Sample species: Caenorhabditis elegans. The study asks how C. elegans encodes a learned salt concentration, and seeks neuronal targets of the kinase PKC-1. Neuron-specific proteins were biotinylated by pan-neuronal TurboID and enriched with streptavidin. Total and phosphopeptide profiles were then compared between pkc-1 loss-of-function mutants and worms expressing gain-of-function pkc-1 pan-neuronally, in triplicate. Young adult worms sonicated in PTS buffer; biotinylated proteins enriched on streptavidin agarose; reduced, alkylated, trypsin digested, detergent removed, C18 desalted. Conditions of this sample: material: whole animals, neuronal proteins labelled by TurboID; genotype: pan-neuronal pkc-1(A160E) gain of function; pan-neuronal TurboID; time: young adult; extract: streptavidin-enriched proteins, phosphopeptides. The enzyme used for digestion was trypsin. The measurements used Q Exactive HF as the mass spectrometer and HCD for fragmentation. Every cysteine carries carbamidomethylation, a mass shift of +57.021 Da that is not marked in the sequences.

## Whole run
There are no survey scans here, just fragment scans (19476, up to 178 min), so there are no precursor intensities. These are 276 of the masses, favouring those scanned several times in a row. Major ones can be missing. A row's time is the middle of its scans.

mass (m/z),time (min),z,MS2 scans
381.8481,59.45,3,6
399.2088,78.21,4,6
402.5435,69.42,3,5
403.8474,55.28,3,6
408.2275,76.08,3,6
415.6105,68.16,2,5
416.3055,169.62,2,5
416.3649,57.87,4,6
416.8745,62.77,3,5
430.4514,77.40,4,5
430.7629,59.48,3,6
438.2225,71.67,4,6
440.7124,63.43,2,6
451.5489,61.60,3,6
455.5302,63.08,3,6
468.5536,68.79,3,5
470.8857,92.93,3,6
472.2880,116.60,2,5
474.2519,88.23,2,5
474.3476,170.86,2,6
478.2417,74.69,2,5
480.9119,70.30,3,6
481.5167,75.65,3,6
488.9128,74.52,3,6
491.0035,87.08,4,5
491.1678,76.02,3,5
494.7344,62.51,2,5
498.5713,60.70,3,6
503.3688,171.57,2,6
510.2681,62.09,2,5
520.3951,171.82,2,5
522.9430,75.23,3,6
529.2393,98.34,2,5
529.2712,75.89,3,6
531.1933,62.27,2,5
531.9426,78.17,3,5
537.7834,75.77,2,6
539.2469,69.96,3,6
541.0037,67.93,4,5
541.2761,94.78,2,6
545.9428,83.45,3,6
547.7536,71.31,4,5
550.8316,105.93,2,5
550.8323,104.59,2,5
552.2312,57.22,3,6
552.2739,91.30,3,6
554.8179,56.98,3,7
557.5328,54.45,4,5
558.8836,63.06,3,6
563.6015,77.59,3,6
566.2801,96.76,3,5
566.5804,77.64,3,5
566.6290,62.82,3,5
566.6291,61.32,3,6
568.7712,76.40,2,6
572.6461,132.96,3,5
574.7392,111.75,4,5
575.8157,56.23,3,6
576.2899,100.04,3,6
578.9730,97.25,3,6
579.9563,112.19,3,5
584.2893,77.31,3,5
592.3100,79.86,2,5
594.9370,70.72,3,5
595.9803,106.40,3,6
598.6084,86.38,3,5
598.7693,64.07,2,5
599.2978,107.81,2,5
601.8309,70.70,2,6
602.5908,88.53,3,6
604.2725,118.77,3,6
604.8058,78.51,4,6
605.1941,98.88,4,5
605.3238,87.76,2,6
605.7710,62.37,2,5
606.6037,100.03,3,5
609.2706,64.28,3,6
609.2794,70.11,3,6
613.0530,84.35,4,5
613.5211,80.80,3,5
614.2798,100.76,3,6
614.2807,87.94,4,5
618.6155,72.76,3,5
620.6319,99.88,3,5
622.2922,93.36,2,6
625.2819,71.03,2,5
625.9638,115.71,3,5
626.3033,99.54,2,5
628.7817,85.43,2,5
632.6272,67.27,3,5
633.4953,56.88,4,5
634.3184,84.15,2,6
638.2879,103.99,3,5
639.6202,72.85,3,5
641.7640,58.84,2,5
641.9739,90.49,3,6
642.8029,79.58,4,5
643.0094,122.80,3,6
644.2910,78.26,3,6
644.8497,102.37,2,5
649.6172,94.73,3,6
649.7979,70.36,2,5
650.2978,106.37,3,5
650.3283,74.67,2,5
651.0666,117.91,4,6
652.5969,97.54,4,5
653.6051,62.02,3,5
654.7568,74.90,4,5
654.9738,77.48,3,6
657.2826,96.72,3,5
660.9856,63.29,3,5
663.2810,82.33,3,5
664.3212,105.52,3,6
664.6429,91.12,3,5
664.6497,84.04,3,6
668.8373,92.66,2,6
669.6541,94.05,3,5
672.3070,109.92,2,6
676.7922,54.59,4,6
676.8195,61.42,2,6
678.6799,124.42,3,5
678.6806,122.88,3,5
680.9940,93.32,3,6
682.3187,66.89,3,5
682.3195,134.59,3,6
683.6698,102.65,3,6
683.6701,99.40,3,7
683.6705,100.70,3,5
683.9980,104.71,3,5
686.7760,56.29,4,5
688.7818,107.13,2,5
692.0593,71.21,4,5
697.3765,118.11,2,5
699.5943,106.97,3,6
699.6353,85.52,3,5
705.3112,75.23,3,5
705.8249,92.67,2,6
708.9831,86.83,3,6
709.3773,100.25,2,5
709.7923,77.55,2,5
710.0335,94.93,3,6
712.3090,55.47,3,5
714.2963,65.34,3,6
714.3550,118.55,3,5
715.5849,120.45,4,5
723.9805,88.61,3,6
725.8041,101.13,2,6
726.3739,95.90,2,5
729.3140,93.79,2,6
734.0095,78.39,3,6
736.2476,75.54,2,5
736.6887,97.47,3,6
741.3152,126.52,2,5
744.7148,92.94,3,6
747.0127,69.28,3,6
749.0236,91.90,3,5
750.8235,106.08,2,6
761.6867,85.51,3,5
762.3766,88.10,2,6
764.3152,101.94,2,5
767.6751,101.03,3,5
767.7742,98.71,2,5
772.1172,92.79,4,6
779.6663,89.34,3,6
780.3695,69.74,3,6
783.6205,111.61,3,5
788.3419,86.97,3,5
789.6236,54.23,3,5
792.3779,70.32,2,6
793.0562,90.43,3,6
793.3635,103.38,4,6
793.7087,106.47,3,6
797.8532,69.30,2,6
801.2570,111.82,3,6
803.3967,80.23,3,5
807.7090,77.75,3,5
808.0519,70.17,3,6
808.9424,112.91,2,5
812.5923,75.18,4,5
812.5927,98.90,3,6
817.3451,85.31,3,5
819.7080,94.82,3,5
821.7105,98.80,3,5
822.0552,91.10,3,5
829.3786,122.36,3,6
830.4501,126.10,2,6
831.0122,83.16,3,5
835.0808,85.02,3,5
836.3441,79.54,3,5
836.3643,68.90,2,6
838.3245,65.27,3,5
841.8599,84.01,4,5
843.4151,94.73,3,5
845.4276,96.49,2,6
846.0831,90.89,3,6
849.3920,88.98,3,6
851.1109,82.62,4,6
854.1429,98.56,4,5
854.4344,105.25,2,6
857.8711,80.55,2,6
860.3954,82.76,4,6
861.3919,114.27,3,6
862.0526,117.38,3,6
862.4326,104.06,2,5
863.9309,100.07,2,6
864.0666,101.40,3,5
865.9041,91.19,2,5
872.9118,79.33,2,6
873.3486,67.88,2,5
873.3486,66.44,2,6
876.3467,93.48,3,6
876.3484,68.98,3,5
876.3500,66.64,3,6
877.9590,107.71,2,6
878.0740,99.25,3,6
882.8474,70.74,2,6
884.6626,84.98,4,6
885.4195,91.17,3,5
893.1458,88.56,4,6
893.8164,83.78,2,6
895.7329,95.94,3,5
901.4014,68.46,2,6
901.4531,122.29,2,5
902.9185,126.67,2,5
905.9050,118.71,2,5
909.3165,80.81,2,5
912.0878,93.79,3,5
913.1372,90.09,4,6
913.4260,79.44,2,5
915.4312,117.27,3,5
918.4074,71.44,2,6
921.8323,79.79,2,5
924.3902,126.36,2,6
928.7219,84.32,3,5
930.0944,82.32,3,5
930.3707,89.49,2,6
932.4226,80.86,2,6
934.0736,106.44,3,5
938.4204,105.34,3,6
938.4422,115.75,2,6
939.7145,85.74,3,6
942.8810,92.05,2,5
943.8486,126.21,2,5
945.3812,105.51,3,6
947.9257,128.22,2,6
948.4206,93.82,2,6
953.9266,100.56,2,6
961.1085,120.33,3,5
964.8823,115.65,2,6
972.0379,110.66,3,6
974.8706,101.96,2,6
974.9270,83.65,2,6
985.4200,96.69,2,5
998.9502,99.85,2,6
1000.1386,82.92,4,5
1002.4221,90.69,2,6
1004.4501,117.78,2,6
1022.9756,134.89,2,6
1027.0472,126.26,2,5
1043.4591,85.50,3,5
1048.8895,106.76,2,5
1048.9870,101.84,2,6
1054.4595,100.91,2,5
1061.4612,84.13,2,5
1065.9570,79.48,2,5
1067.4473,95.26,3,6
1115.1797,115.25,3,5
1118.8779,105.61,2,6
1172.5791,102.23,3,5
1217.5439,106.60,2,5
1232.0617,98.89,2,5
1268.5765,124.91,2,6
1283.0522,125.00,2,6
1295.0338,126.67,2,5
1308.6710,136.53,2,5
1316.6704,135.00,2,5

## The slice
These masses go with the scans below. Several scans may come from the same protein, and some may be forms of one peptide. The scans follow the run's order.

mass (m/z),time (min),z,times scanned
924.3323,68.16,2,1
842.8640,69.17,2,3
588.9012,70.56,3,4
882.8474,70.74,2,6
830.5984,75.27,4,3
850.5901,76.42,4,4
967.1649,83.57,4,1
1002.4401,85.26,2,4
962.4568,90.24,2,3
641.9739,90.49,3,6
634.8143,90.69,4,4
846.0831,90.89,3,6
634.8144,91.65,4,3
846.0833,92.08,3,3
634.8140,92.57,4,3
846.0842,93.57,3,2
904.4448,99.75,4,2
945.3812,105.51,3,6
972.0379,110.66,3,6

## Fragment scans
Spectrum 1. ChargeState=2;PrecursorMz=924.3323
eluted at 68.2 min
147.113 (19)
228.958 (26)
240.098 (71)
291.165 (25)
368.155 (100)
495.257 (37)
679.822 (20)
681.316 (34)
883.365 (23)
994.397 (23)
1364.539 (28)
Potential peptides:
1. [-17.0265]-QQQES[+79.9663]GDESDGEGFGSK	0.65
2. [-17.0265]-QQQESGDES[+79.9663]DGEGFGSK	0.25
Source protein: AO13 ankyrin (unc-44, Q17343)
Annotated peaks for the first candidate:
b3 368.155
b2 240.098
y5 495.257
y7 681.316
y3 291.165
y10-H2O 994.397
y9 883.365
y1 147.113

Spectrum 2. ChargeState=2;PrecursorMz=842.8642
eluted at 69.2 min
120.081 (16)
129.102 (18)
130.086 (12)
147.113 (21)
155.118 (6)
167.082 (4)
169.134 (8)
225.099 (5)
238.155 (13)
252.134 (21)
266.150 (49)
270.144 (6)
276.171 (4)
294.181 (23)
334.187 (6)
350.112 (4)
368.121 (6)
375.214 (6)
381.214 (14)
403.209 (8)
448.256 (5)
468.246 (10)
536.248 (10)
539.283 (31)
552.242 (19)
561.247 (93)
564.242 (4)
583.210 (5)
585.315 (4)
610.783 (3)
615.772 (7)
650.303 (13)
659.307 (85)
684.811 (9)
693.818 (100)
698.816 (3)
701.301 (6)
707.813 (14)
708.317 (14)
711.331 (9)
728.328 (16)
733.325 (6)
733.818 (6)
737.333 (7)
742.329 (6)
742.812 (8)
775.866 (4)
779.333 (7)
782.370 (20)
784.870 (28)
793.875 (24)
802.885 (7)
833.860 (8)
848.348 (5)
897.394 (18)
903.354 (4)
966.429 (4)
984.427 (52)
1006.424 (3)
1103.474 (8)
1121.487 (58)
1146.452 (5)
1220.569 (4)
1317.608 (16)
Potential peptides:
1. ISS[+79.9663]PVHSDAGDASSFK	0.99
Source protein: AO13 ankyrin (unc-44, Q17343)
Annotated peaks:
y14-H3PO4++ 693.818
y11++ 561.247
y13++ 659.307
y11 1121.487
y10 984.427
y5 539.283
precursor-H3PO4++ 793.875
y2 294.181
y1 147.113
y8 782.370
y11-H2O++ 552.242
y9 897.394
y1-H2O 129.102
immonium F 120.081
y13 1317.608
y3 381.214
y13-H2O++ 650.303
y1-NH3 130.086
y4 468.246
a5 536.248
y7 711.331
y11-H2O 1103.474
precursor-H2O++ 833.860
y14++ 742.812
y15-H3PO4++ 737.333
internal-PVH 334.187
b3 368.121
b6 701.301
b3-H3PO4 270.144
internal-HS 225.099
b11 1146.452
b5 564.242
y2-H2O 276.171
b8 903.354
b3-H2O 350.112
y12++ 610.783

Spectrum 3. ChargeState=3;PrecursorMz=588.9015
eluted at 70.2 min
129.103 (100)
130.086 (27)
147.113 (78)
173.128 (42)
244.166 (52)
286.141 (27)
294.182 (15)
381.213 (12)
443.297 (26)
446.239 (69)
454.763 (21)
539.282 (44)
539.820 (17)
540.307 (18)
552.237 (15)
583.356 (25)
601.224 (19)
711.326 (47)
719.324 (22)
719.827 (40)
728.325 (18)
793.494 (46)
Relative to scan 2, this peptide measures about 79.97 Da heavier. Recurring here: scan 2's y1, y2, y3, y5 and y7. Shifted by that mass, divided by the ion's charge: scan 2's y11++ to 601.224.
Potential peptides:
1. ISS[+79.9663]PVHS[+79.9663]DAGDASSFK	0.65
2. IS[+79.9663]SPVHS[+79.9663]DAGDASSFK	0.25
3. something unlisted	0.10
Source protein: AO13 ankyrin (unc-44, Q17343)
Annotated peaks for the first candidate:
y1-H2O 129.103
y1 147.113
y7 711.326
y5 539.282
a2 173.128
y1-NH3 130.086
y11++ 601.224
y2 294.182
y11-H3PO4++ 552.237
y3 381.213

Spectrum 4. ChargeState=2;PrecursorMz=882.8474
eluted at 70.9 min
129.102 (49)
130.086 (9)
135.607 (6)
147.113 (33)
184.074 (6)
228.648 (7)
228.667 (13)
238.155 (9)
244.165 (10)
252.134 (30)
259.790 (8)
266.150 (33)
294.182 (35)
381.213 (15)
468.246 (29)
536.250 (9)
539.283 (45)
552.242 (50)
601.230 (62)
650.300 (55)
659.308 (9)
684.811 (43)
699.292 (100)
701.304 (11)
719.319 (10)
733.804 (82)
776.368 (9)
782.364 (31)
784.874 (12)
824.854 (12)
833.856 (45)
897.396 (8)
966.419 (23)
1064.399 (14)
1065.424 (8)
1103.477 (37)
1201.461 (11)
Compared with scan 2, the neutral mass is about 79.97 Da heavier. The peaks in common include that scan's b6, y1, y2, y3, y4, y5, y8 and y9. Shifted by that mass, divided by the ion's charge: that scan's y10 to 1064.399, y11 to 1201.461, y11++ to 601.230, y13++ to 699.292.
Potential peptides:
1. ISS[+79.9663]PVHS[+79.9663]DAGDASSFK	0.98
Source protein: AO13 ankyrin (unc-44, Q17343)
Annotated peaks:
y13++ 699.292
y14-H3PO4++ 733.804
y11++ 601.230
y13-H3PO4++ 650.300
y11-H3PO4++ 552.242
y1-H2O 129.102
y5 539.283
precursor-H3PO4++ 833.856
y11-H3PO4 1103.477
y2 294.182
y1 147.113
y8 782.364
y4 468.246
y10-H3PO4 966.419
y3 381.213
y10 1064.399
y11 1201.461
b6 701.304
y1-NH3 130.086
y9 897.396

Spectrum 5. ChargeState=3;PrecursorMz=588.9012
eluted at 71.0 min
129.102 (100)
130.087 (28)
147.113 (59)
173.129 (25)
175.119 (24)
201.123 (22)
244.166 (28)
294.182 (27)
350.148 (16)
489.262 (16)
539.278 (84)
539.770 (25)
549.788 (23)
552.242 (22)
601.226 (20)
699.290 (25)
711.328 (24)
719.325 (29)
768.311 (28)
Same neutral mass as scan 4, at another charge and at about the same time. Recurring here: that scan's y1, y2, y5, y11++ and y13++.
Potential peptides:
1. ISS[+79.9663]PVHS[+79.9663]DAGDASSFK	0.85
2. something unlisted	0.15
Source protein: AO13 ankyrin (unc-44, Q17343)
Annotated peaks:
y1-H2O 129.102
y5 539.278
y1 147.113
y1-NH3 130.087
y2 294.182
y13++ 699.290
a2 173.129
y7 711.328
y11-H3PO4++ 552.242
b2 201.123
y11++ 601.226

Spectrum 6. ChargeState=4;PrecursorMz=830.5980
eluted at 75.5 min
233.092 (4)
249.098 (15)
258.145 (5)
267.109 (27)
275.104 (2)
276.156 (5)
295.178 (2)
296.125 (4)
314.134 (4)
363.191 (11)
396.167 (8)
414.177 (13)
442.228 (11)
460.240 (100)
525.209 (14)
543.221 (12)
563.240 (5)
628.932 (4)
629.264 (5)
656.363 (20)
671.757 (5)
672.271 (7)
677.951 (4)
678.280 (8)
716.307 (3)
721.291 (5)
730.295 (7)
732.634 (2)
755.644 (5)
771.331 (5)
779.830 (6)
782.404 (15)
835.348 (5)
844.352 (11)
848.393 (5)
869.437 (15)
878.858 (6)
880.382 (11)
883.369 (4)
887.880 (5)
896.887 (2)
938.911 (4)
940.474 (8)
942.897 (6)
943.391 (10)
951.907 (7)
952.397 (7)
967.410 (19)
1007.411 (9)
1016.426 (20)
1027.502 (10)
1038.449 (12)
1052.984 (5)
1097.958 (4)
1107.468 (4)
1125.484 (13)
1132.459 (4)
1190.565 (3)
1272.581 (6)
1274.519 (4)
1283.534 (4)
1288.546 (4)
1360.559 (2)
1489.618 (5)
Potential peptides:
1. EHFEPEDDHSHVVESQEYSASGS[+79.9663]PVPSEK	0.99
Source protein: AO13 ankyrin (unc-44, Q17343)
Annotated peaks:
y4 460.240
b2 267.109
b17++ 1016.426
y6 656.363
y9 967.410
b2-H2O 249.098
y8-H3PO4 782.404
y9-H3PO4 869.437
b4-H2O 525.209
b3 414.177
y11 1125.484
b4 543.221
y10 1038.449
b14++ 844.352
y8 880.382
y3 363.191
y4-H2O 442.228
b16-NH3++ 943.391
y11-H3PO4 1027.502
b17-H2O++ 1007.411
y10-H3PO4 940.474
b17+++ isotope 678.280
b3-H2O 396.167
b16++ 951.907
b12++ 730.295
b13++ 779.830
b16-H2O++ 942.897
b15-H2O++ 878.858
b15++ 887.880
b11-H2O++ 671.757
y2-H2O 258.145
b14-H2O++ 835.348
b12-H2O++ 721.291
y2 276.156
y11++ 563.240
b17+++ 677.951
internal-PSE-H2O 296.125
b23-H3PO4++ 1283.534
y12 1288.546
b18++ 1097.958
b19-H2O++ 1132.459
internal-PSE 314.134
y11-H2O 1107.468
y12-H3PO4 1190.565

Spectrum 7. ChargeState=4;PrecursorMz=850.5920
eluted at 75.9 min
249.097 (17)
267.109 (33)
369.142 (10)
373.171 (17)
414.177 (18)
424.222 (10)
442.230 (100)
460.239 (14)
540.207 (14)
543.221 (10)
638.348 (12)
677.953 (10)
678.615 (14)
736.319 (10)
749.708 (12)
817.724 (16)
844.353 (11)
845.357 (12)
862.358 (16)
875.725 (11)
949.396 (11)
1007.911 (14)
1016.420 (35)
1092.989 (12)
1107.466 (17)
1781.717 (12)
Relative to scan 6, this peptide measures about 79.98 Da heavier. Shared peaks include scan 6's b2, b3, b4, b14++, b17++ and b17+++. Moved by the same mass: scan 6's y4 to 540.207.
Potential peptides:
1. EHFEPEDDHSHVVESQEYSASGS[+79.9663]PVPS[+79.9663]EK	0.80
2. EHFEPEDDHSHVVESQEYSAS[+79.9663]GSPVPS[+79.9663]EK	0.05
Source protein: AO13 ankyrin (unc-44, Q17343)
Annotated peaks for the first candidate:
y4-H3PO4 442.230
b17++ 1016.420
b2 267.109
b3 414.177
b2-H2O 249.097
y11-H3PO4 1107.466
y4 540.207
b17-NH3++ 1007.911
y6-H3PO4 638.348
b14++ 844.353
y9-H3PO4 949.396
b4 543.221
b17+++ 677.953

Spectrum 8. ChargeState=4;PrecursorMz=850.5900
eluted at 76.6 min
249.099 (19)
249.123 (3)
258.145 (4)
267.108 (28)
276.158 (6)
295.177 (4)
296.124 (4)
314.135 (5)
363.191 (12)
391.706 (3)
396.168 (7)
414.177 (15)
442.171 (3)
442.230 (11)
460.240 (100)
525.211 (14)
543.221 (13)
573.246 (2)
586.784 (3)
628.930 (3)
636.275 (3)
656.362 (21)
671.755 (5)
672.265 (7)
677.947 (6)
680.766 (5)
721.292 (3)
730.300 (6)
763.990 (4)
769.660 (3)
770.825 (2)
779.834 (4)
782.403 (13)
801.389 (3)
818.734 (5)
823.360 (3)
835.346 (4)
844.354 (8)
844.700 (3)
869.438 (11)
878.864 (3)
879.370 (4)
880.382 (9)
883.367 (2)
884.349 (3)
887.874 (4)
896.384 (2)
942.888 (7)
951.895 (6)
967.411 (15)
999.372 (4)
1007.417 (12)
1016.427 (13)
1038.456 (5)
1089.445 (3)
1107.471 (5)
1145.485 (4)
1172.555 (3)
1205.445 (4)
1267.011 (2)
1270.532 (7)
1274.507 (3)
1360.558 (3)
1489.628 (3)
Against scan 6, the neutral mass is about 79.97 Da heavier. Shared peaks include that scan's b17+++, y2, y3, y4, y6, y8, y9 and y10. Moved by the same mass: that scan's y11 to 1205.445.
Potential peptides:
1. EHFEPEDDHSHVVESQEYS[+79.9663]ASGS[+79.9663]PVPSEK	0.80
2. EHFEPEDDHSHVVESQEY[+79.9663]SASGS[+79.9663]PVPSEK	0.05
3. EHFEPEDDHS[+79.9663]HVVESQEYSASGS[+79.9663]PVPSEK	0.05
Source protein: AO13 ankyrin (unc-44, Q17343)
Annotated peaks for the first candidate:
y4 460.240
b2 267.108
y6 656.362
b2-H2O 249.099
b3 414.177
y9 967.411
b4-H2O 525.211
b17++ 1016.427
b4 543.221
y8-H3PO4 782.403
y3 363.191
b17-H2O++ 1007.417
y4-H2O 442.230
y9-H3PO4 869.438
y8 880.382
b14++ 844.354
b16-H2O++ 942.888
b3-H2O 396.168
y12-H3PO4 1270.532
b17+++ 677.947
b16++ 951.895
y2 276.158
b12++ 730.300
y10 1038.456
y11-H3PO4 1107.471
internal-PSE 314.135
b11-H2O++ 671.755
b11++ 680.766
b15++ 887.874
internal-PSE-H2O 296.124
b14-H2O++ 835.346
b15-H2O++ isotope 879.370
b13++ 779.834
b8 999.372
y2-H2O 258.145
y11 1205.445
y7 823.360
b18-NH3++ 1089.445
b12-H2O++ 721.292
y8-H3PO4++ 391.706
b15-H2O++ 878.864
b7 884.349
b13-H2O++ 770.825
y23-H3PO4++ 1267.011

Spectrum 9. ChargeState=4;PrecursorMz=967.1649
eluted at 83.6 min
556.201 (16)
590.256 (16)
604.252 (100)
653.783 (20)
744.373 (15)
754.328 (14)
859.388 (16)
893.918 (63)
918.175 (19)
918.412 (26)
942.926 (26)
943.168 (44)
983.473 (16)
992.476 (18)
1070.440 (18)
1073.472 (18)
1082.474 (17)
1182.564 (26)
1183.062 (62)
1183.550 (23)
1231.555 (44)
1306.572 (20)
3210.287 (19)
Potential peptides:
1. TSHDDGITDQHVPSQS[+79.9663]PVPSEEDDHVT[+79.9663]HEQIIR	0.35
2. TSHDDGITDQHVPSQS[+79.9663]PVPS[+79.9663]EEDDHVTHEQIIR	0.15
3. TSHDDGITDQHVPS[+79.9663]QSPVPSEEDDHVT[+79.9663]HEQIIR	0.05
4. something unlisted	0.45
Source protein: AO13 ankyrin (unc-44, Q17343), if the peptide is right
Annotated peaks for the first candidate:
b11++ 604.252
y15-H3PO4++ 893.918
y21-H3PO4++ 1231.555
y15++ 942.926
b12 1306.572
b12++ 653.783
b10 1070.440
b5 556.201

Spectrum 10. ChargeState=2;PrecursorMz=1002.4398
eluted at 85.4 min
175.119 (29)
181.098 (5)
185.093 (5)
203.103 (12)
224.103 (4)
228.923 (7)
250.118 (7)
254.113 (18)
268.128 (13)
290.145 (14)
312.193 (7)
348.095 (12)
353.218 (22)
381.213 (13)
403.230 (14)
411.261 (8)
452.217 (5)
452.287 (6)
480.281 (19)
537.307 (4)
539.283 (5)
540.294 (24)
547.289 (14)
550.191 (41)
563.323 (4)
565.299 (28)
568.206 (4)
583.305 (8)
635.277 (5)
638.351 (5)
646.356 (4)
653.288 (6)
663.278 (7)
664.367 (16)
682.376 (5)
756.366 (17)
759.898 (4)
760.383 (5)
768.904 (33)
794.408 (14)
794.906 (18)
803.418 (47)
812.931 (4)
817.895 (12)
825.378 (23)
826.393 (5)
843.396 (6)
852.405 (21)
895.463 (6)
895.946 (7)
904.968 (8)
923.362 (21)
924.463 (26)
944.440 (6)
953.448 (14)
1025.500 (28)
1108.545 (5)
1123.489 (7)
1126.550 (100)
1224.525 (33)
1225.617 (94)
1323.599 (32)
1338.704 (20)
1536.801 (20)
Potential peptides:
1. TTS[+79.9663]PTIVTTVS[+79.9663]SEHLDR	0.95
Source protein: AO13 ankyrin (unc-44, Q17343)
Annotated peaks:
y10-H3PO4 1126.550
y11-H3PO4 1225.617
b5-H2O 550.191
y10 1224.525
y14-H3PO4++ 768.904
y11 1323.599
y1 175.119
y9-H3PO4 1025.500
y8-H3PO4 924.463
y4 540.294
y7-H3PO4 825.378
y7 923.362
y15-H3PO4++ 852.405
y14-H3PO4 1536.801
y12-H3PO4 1338.704
y6 756.366
precursor-H3PO4++ 953.448
y2 290.145
y3 403.230
y14++ 817.895
b2 203.103
internal-PTIV 411.261
b6-H3PO4 583.305
y9 1123.489
b6-H2O 663.278
internal-PTI 312.193
b2-H2O 185.093
b7-H3PO4 682.376
b5 568.206

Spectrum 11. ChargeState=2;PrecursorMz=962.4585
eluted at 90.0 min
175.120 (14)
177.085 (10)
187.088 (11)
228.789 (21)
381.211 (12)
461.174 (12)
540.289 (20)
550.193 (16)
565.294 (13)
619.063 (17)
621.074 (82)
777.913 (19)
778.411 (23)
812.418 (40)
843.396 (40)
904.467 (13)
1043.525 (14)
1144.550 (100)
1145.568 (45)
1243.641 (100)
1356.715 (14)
Relative to scan 10, this peptide measures about 79.96 Da lighter. Shared peaks include that scan's y1 and y4. Moved by the same mass, divided by the ion's charge: that scan's y7 to 843.396, y9 to 1043.525, y10 to 1144.550, y11 to 1243.641, y14++ to 777.913.
Potential peptides:
1. TTS[+79.9663]PTIVTTVSSEHLDR	0.95
Source protein: AO13 ankyrin (unc-44, Q17343)
Annotated peaks:
y10 1144.550
y11 1243.641
y7 843.396
y15-H3PO4++ 812.418
y14++ isotope 778.411
y4 540.289
y14++ 777.913
b5-H2O 550.193
y12 1356.715
y9 1043.525
y1 175.120

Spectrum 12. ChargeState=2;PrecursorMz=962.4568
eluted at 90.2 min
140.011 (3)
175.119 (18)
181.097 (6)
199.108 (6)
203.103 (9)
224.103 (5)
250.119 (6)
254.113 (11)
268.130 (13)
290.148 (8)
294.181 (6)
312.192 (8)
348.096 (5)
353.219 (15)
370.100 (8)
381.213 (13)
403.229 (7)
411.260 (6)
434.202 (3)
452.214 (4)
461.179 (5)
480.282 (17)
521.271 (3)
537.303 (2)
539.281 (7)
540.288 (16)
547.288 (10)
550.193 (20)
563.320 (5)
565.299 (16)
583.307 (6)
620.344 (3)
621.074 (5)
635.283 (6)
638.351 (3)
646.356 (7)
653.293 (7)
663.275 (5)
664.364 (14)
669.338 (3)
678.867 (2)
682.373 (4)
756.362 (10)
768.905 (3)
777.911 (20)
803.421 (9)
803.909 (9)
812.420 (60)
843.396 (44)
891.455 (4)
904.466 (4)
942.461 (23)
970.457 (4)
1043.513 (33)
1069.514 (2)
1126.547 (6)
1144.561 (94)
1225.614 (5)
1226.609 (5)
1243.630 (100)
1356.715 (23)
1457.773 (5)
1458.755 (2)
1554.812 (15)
The same precursor as scan 11 and at about the same time. Shared peaks include that scan's y1, y4, y7, y9, y10, y11, y12 and y14++.
Potential peptides:
1. TTS[+79.9663]PTIVTTVSSEHLDR	0.99
Source protein: AO13 ankyrin (unc-44, Q17343)
Annotated peaks:
y11 1243.630
y10 1144.561
y15-H3PO4++ 812.420
y7 843.396
y9 1043.513
y12 1356.715
y8 942.461
b5-H2O 550.193
y14++ 777.911
y1 175.119
y4 540.288
y14 1554.812
y6 756.362
b2 203.103
y2 290.148
b3 370.100
internal-PTI 312.192
y3 403.229
internal-PTIV 411.260
internal-PTI-H2O 294.181
y10-H2O 1126.547
b6-H3PO4 583.307
internal-PT 199.108
internal-PT-H2O 181.097
y13 1457.773
b6-H2O 663.275
y11-NH3 1226.609
y11-H2O 1225.614
b7-H3PO4 682.373
b15-H3PO4++ 768.905
y5 669.338
y12++ 678.867

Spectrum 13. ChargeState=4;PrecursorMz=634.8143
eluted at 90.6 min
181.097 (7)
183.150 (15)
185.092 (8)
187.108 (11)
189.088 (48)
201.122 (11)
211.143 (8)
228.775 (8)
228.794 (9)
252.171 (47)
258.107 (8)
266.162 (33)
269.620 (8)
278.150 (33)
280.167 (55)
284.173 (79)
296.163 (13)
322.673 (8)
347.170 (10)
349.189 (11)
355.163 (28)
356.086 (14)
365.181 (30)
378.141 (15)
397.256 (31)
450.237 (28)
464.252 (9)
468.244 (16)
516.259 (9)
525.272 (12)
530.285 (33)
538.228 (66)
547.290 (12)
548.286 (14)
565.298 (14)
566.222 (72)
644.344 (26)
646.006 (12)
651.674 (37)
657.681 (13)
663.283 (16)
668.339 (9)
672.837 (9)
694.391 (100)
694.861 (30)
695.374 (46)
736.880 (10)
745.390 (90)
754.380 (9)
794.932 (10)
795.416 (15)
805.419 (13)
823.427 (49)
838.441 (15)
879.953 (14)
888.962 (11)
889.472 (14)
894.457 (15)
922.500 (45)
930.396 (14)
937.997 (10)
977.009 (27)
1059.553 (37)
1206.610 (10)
Potential peptides:
1. TSS[+79.9663]PLPPTSVTTVEHVEPAEIHK	0.95
Source protein: AO13 ankyrin (unc-44, Q17343)
Annotated peaks:
y6 694.391
y13++ 745.390
y2 284.173
b5 566.222
a5 538.228
y7 823.427
b2 189.088
y19+++ 695.374
y8 922.500
y9 1059.553
y2-H2O 266.162
y9++ 530.285
internal-PPT-H2O 278.150
y3 397.256
y12++ 694.861
b4-H3PO4 355.163
y18-H2O++ 977.009
y11++ 644.344
b6 663.283
b5-H3PO4 468.244
y15++ 838.441
internal-PL-CO 183.150
internal-S[+79.9663]PL 378.141
b3 356.086
b6-H3PO4 565.298
y16-H2O++ 879.953
internal-PAEIH 548.286
b9-H2O 930.396
y18+++ 657.681
y7-H2O 805.419
internal-PPT 296.163
internal-SV 187.108
y16++ 888.962
internal-VT 201.122
y13-NH3++ 736.880
y14++ 794.932
b3-H3PO4 258.107
internal-PL 211.143

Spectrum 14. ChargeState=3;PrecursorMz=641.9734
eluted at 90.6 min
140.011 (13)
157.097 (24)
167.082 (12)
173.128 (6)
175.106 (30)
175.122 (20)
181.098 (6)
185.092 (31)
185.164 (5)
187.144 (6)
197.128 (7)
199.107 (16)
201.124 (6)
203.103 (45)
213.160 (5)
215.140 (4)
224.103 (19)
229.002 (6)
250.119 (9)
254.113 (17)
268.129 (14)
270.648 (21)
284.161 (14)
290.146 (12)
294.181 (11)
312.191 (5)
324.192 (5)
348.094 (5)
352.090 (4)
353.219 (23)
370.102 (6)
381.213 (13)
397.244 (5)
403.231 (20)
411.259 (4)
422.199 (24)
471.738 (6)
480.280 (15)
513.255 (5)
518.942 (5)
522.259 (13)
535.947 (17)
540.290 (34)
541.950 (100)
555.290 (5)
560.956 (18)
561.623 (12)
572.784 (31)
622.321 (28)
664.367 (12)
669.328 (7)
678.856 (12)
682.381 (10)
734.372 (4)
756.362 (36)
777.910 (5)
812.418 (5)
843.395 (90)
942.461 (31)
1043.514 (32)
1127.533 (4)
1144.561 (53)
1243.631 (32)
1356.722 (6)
Same neutral mass as scan 12, at another charge and at about the same time. The peaks in common include scan 12's y7, y8, y9, y10, y11, y12, y12++ and y14++.
Potential peptides:
1. TTS[+79.9663]PTIVTTVSSEHLDR	0.95
Source protein: AO13 ankyrin (unc-44, Q17343)
Annotated peaks:
y7 843.395
y10 1144.561
b2 203.103
y6 756.362
y4 540.290
y9 1043.514
y11 1243.631
y8 942.461
b2-H2O 185.092
y10++ 572.784
a2 175.106
y11++ 622.321
y7++ 422.199
y4++ 270.648
y1 175.122
y3 403.231
internal-PT 199.107
y9++ 522.259
y2 290.146
y12++ 678.856
internal-PTI-H2O 294.181
b7-H3PO4 682.381
internal-TI-H2O 197.128
y5 669.328
internal-TI-CO 187.144
internal-VT 201.124
internal-PT-H2O 181.098
internal-VT-CO 173.128
y12 1356.722
b3 370.102
y8++ 471.738
y14++ 777.910
internal-PTI 312.191
y15-H3PO4++ 812.418
internal-IV 213.160
internal-IV-CO 185.164
y14+++ 518.942
y9-H2O++ 513.255
y10-NH3 1127.533
internal-TI 215.140
internal-PTIV 411.259
b3-H2O 352.090

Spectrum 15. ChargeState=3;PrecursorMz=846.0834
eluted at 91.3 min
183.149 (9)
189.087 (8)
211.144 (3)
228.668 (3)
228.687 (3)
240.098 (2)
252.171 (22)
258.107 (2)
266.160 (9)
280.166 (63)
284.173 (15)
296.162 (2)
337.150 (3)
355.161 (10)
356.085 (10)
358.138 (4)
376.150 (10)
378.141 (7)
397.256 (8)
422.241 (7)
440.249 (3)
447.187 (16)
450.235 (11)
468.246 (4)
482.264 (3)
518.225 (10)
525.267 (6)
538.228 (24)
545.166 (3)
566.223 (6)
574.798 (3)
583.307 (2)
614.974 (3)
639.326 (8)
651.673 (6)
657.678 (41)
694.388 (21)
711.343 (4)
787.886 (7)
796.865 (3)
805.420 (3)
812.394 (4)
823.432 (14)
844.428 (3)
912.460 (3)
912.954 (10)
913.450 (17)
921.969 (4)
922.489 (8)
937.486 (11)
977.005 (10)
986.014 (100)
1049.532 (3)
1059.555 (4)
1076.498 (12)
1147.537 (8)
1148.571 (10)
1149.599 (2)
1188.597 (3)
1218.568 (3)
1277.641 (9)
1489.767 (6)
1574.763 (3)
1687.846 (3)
The same neutral mass as scan 13, at another charge. Shared peaks include that scan's b2, b3, b5, y2, y3, y6, y7 and y9.
Potential peptides:
1. TSS[+79.9663]PLPPTSVTTVEHVEPAEIHK	0.98
Source protein: AO13 ankyrin (unc-44, Q17343)
Annotated peaks:
y18++ 986.014
a5 538.228
y6 694.388
y2 284.173
y7 823.432
y17++ 937.486
y18-H2O++ 977.005
b4-H3PO4 355.161
b3 356.085
y2-H2O 266.160
y3 397.256
b2 189.087
internal-S[+79.9663]PL 378.141
y13 1489.767
b5 566.223
y9 1059.555
b5-H3PO4 468.246
y10 1188.597
y7-H2O 805.420
internal-PPTSV 482.264
internal-PPTSVT 583.307
internal-PPT 296.162
b3-H3PO4 258.107

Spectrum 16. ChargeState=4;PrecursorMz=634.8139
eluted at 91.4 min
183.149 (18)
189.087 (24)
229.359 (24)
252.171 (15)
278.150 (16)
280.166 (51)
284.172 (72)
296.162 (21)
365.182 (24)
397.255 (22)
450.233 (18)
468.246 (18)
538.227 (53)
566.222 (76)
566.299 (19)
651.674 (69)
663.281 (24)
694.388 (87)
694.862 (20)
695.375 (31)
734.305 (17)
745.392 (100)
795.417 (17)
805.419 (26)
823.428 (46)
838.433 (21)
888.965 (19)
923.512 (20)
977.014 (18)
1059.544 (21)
The same precursor as scan 13. The peaks in common include that scan's y6, y7, y9, y12++, y13++, y15++, y16++ and y19+++.
Potential peptides:
1. TSS[+79.9663]PLPPTSVTTVEHVEPAEIHK	0.95
Source protein: AO13 ankyrin (unc-44, Q17343)
Annotated peaks:
y13++ 745.392
y6 694.388
b5 566.222
y2 284.172
a5 538.227
y7 823.428
y19+++ 695.375
y7-H2O 805.419
b6 663.281
b2 189.087
y3 397.255
y15++ 838.433
y9 1059.544
internal-PPT 296.162
y12++ 694.862
y16++ 888.965
b5-H3PO4 468.246
y18-H2O++ 977.014
internal-PPT-H2O 278.150

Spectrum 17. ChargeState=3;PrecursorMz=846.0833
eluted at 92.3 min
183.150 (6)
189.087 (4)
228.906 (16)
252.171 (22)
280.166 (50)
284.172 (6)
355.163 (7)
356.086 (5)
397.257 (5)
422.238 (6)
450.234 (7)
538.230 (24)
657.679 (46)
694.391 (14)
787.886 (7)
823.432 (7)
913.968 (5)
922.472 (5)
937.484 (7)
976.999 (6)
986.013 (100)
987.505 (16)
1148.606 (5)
The same neutral mass as scan 13, at another charge, but 2 min later. The peaks in common include that scan's b2, b3, y2, y3, y6 and y7.
Potential peptides:
1. TSS[+79.9663]PLPPTSVTTVEHVEPAEIHK	0.80
2. something unlisted	0.20
Source protein: AO13 ankyrin (unc-44, Q17343), if the peptide is right
Annotated peaks:
y18++ 986.013
y6 694.391
b4-H3PO4 355.163
y17++ 937.484
y7 823.432
y2 284.172
b3 356.086
y3 397.257
b2 189.087

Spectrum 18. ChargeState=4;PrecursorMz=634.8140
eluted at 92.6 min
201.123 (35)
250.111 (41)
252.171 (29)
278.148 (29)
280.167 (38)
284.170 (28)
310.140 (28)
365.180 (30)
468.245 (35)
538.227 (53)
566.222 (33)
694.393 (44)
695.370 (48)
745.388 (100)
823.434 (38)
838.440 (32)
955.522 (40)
The same precursor as scan 16. The peaks in common include that scan's b5, y2, y6, y7, y13++, y15++ and y19+++.
Potential peptides:
1. TSS[+79.9663]PLPPTSVTTVEHVEPAEIHK	0.65
2. TS[+79.9663]SPLPPTSVTTVEHVEPAEIHK	0.15
3. T[+79.9663]SSPLPPTSVTTVEHVEPAEIHK	0.05
Source protein: AO13 ankyrin (unc-44, Q17343)
Annotated peaks for the first candidate:
y13++ 745.388
a5 538.227
y19+++ 695.370
y6 694.393
y7 823.434
internal-VT 201.123
b5-H3PO4 468.245
b5 566.222
y15++ 838.440
y2 284.170

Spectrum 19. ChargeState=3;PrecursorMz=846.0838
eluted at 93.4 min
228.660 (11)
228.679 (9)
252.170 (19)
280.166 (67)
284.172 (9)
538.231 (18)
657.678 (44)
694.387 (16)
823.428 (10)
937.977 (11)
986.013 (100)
Potential peptides:
1. TSS[+79.9663]PLPPTSVTTVEHVEPAEIHK	0.40
2. TS[+79.9663]SPLPPTSVTTVEHVEPAEIHK	0.10
3. T[+79.9663]SSPLPPTSVTTVEHVEPAEIHK	0.05
4. something unlisted	0.45
Source protein: AO13 ankyrin (unc-44, Q17343), if the peptide is right
Annotated peaks for the first candidate:
y18++ 986.013
y6 694.387
y7 823.428
y2 284.172

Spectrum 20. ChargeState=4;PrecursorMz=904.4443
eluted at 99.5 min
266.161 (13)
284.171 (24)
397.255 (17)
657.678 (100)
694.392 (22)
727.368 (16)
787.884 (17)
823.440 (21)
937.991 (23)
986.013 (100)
Potential peptides:
1. SIIESEEYKTSS[+79.9663]PLPPTSVTTVEHVEPAEIHK	0.30
2. SIIES[+79.9663]EEYKTSSPLPPTSVTTVEHVEPAEIHK	0.05
3. SIIESEEYKTS[+79.9663]SPLPPTSVTTVEHVEPAEIHK	0.05
4. S[+79.9663]IIESEEYKTSSPLPPTSVTTVEHVEPAEIHK	0.05
5. something unlisted	0.55
Source protein: AO13 ankyrin (unc-44, Q17343), if the peptide is right
Annotated peaks for the first candidate:
y18+++ 657.678
y18++ 986.013
y2 284.171
y6 694.392
y7 823.440
y3 397.255
y2-H2O 266.161

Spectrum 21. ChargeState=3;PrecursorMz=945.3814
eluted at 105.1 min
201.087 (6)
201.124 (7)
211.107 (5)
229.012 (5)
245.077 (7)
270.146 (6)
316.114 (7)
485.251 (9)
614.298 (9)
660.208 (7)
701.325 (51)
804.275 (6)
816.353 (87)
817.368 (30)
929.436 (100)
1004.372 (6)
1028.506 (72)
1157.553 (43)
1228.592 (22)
Potential peptides:
1. ISS[+79.9663]PAHSDEEDENDAEVIDSEFYR	0.70
2. ISSPAHS[+79.9663]DEEDENDAEVIDSEFYR	0.15
3. something unlisted	0.15
Source protein: AO13 ankyrin (unc-44, Q17343)
Annotated peaks for the first candidate:
y7 929.436
y6 816.353
y8 1028.506
y5 701.325
y9 1157.553
y10 1228.592
y4 614.298
y3 485.251
internal-DE 245.077
b2 201.124
internal-DAE 316.114
internal-AE 201.087
b9 1004.372
b3-H3PO4 270.146

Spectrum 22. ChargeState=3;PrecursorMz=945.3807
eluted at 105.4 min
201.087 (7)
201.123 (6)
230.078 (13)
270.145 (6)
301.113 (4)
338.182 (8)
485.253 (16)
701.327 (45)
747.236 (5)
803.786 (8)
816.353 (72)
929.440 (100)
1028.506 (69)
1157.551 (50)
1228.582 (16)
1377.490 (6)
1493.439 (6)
Potential peptides:
1. ISS[+79.9663]PAHSDEEDENDAEVIDSEFYR	0.70
2. ISSPAHS[+79.9663]DEEDENDAEVIDSEFYR	0.15
3. something unlisted	0.15
Source protein: AO13 ankyrin (unc-44, Q17343)
Annotated peaks for the first candidate:
y7 929.440
y6 816.353
y8 1028.506
y9 1157.551
y5 701.327
y10 1228.582
y3 485.253
internal-ND 230.078
y2 338.182
b14++ 803.786
internal-AE 201.087
b2 201.123
b12 1377.490
b3-H3PO4 270.145
internal-NDA 301.113

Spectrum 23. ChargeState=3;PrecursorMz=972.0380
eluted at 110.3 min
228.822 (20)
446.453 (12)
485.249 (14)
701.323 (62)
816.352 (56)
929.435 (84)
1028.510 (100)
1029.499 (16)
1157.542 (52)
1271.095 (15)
Potential peptides:
1. IS[+79.9663]S[+79.9663]PAHSDEEDENDAEVIDSEFYR	0.40
2. ISS[+79.9663]PAHS[+79.9663]DEEDENDAEVIDSEFYR	0.35
3. IS[+79.9663]SPAHS[+79.9663]DEEDENDAEVIDSEFYR	0.10
Source protein: AO13 ankyrin (unc-44, Q17343)
Annotated peaks for the first candidate:
y8 1028.510
y7 929.435
y5 701.323
y6 816.352
y9 1157.542
y3 485.249

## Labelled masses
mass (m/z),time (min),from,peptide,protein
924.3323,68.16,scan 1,[-17.0265]-QQQES[+79.9663]GDESDGEGFGSK (site uncertain),unc-44
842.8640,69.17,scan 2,ISS[+79.9663]PVHSDAGDASSFK,unc-44
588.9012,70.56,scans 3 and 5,ISS[+79.9663]PVHS[+79.9663]DAGDASSFK,unc-44
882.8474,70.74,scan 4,ISS[+79.9663]PVHS[+79.9663]DAGDASSFK,unc-44
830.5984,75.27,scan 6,EHFEPEDDHSHVVESQEYSASGS[+79.9663]PVPSEK,unc-44
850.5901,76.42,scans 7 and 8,EHFEPEDDHSHVVESQEYSASGS[+79.9663]PVPS[+79.9663]EK (site uncertain),unc-44
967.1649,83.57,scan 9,TSHDDGITDQHVPSQS[+79.9663]PVPSEEDDHVT[+79.9663]HEQIIR (only a guess),"unc-44, if the peptide is right"
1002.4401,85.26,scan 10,TTS[+79.9663]PTIVTTVS[+79.9663]SEHLDR,unc-44
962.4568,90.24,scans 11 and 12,TTS[+79.9663]PTIVTTVSSEHLDR,unc-44
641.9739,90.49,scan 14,TTS[+79.9663]PTIVTTVSSEHLDR,unc-44
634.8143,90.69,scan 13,TSS[+79.9663]PLPPTSVTTVEHVEPAEIHK,unc-44
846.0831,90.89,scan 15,TSS[+79.9663]PLPPTSVTTVEHVEPAEIHK,unc-44
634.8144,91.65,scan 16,TSS[+79.9663]PLPPTSVTTVEHVEPAEIHK,unc-44
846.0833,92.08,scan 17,TSS[+79.9663]PLPPTSVTTVEHVEPAEIHK (uncertain),"unc-44, if the peptide is right"
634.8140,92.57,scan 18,TSS[+79.9663]PLPPTSVTTVEHVEPAEIHK (site uncertain),unc-44
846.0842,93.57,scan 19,TSS[+79.9663]PLPPTSVTTVEHVEPAEIHK (only a guess),"unc-44, if the peptide is right"
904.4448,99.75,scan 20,SIIESEEYKTSS[+79.9663]PLPPTSVTTVEHVEPAEIHK (only a guess),"unc-44, if the peptide is right"
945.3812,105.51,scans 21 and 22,ISS[+79.9663]PAHSDEEDENDAEVIDSEFYR (site uncertain),unc-44
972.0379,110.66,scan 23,IS[+79.9663]S[+79.9663]PAHSDEEDENDAEVIDSEFYR (site uncertain),unc-44

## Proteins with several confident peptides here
- Scans 1, 2, 3, 4, 5, 6, 7, 8, 10, 11, 12, 13, 14, 15, 16, 18, 21, 22 and 23: 6 peptides of AO13 ankyrin (unc-44, Q17343). These scans cover residues 4972-5000, 5148-5164, 5313-5328, 5369-5392, 5464-5486 and 5489-5505 of its 6994 residues. Scans 9, 17, 19 and 20 may belong here too.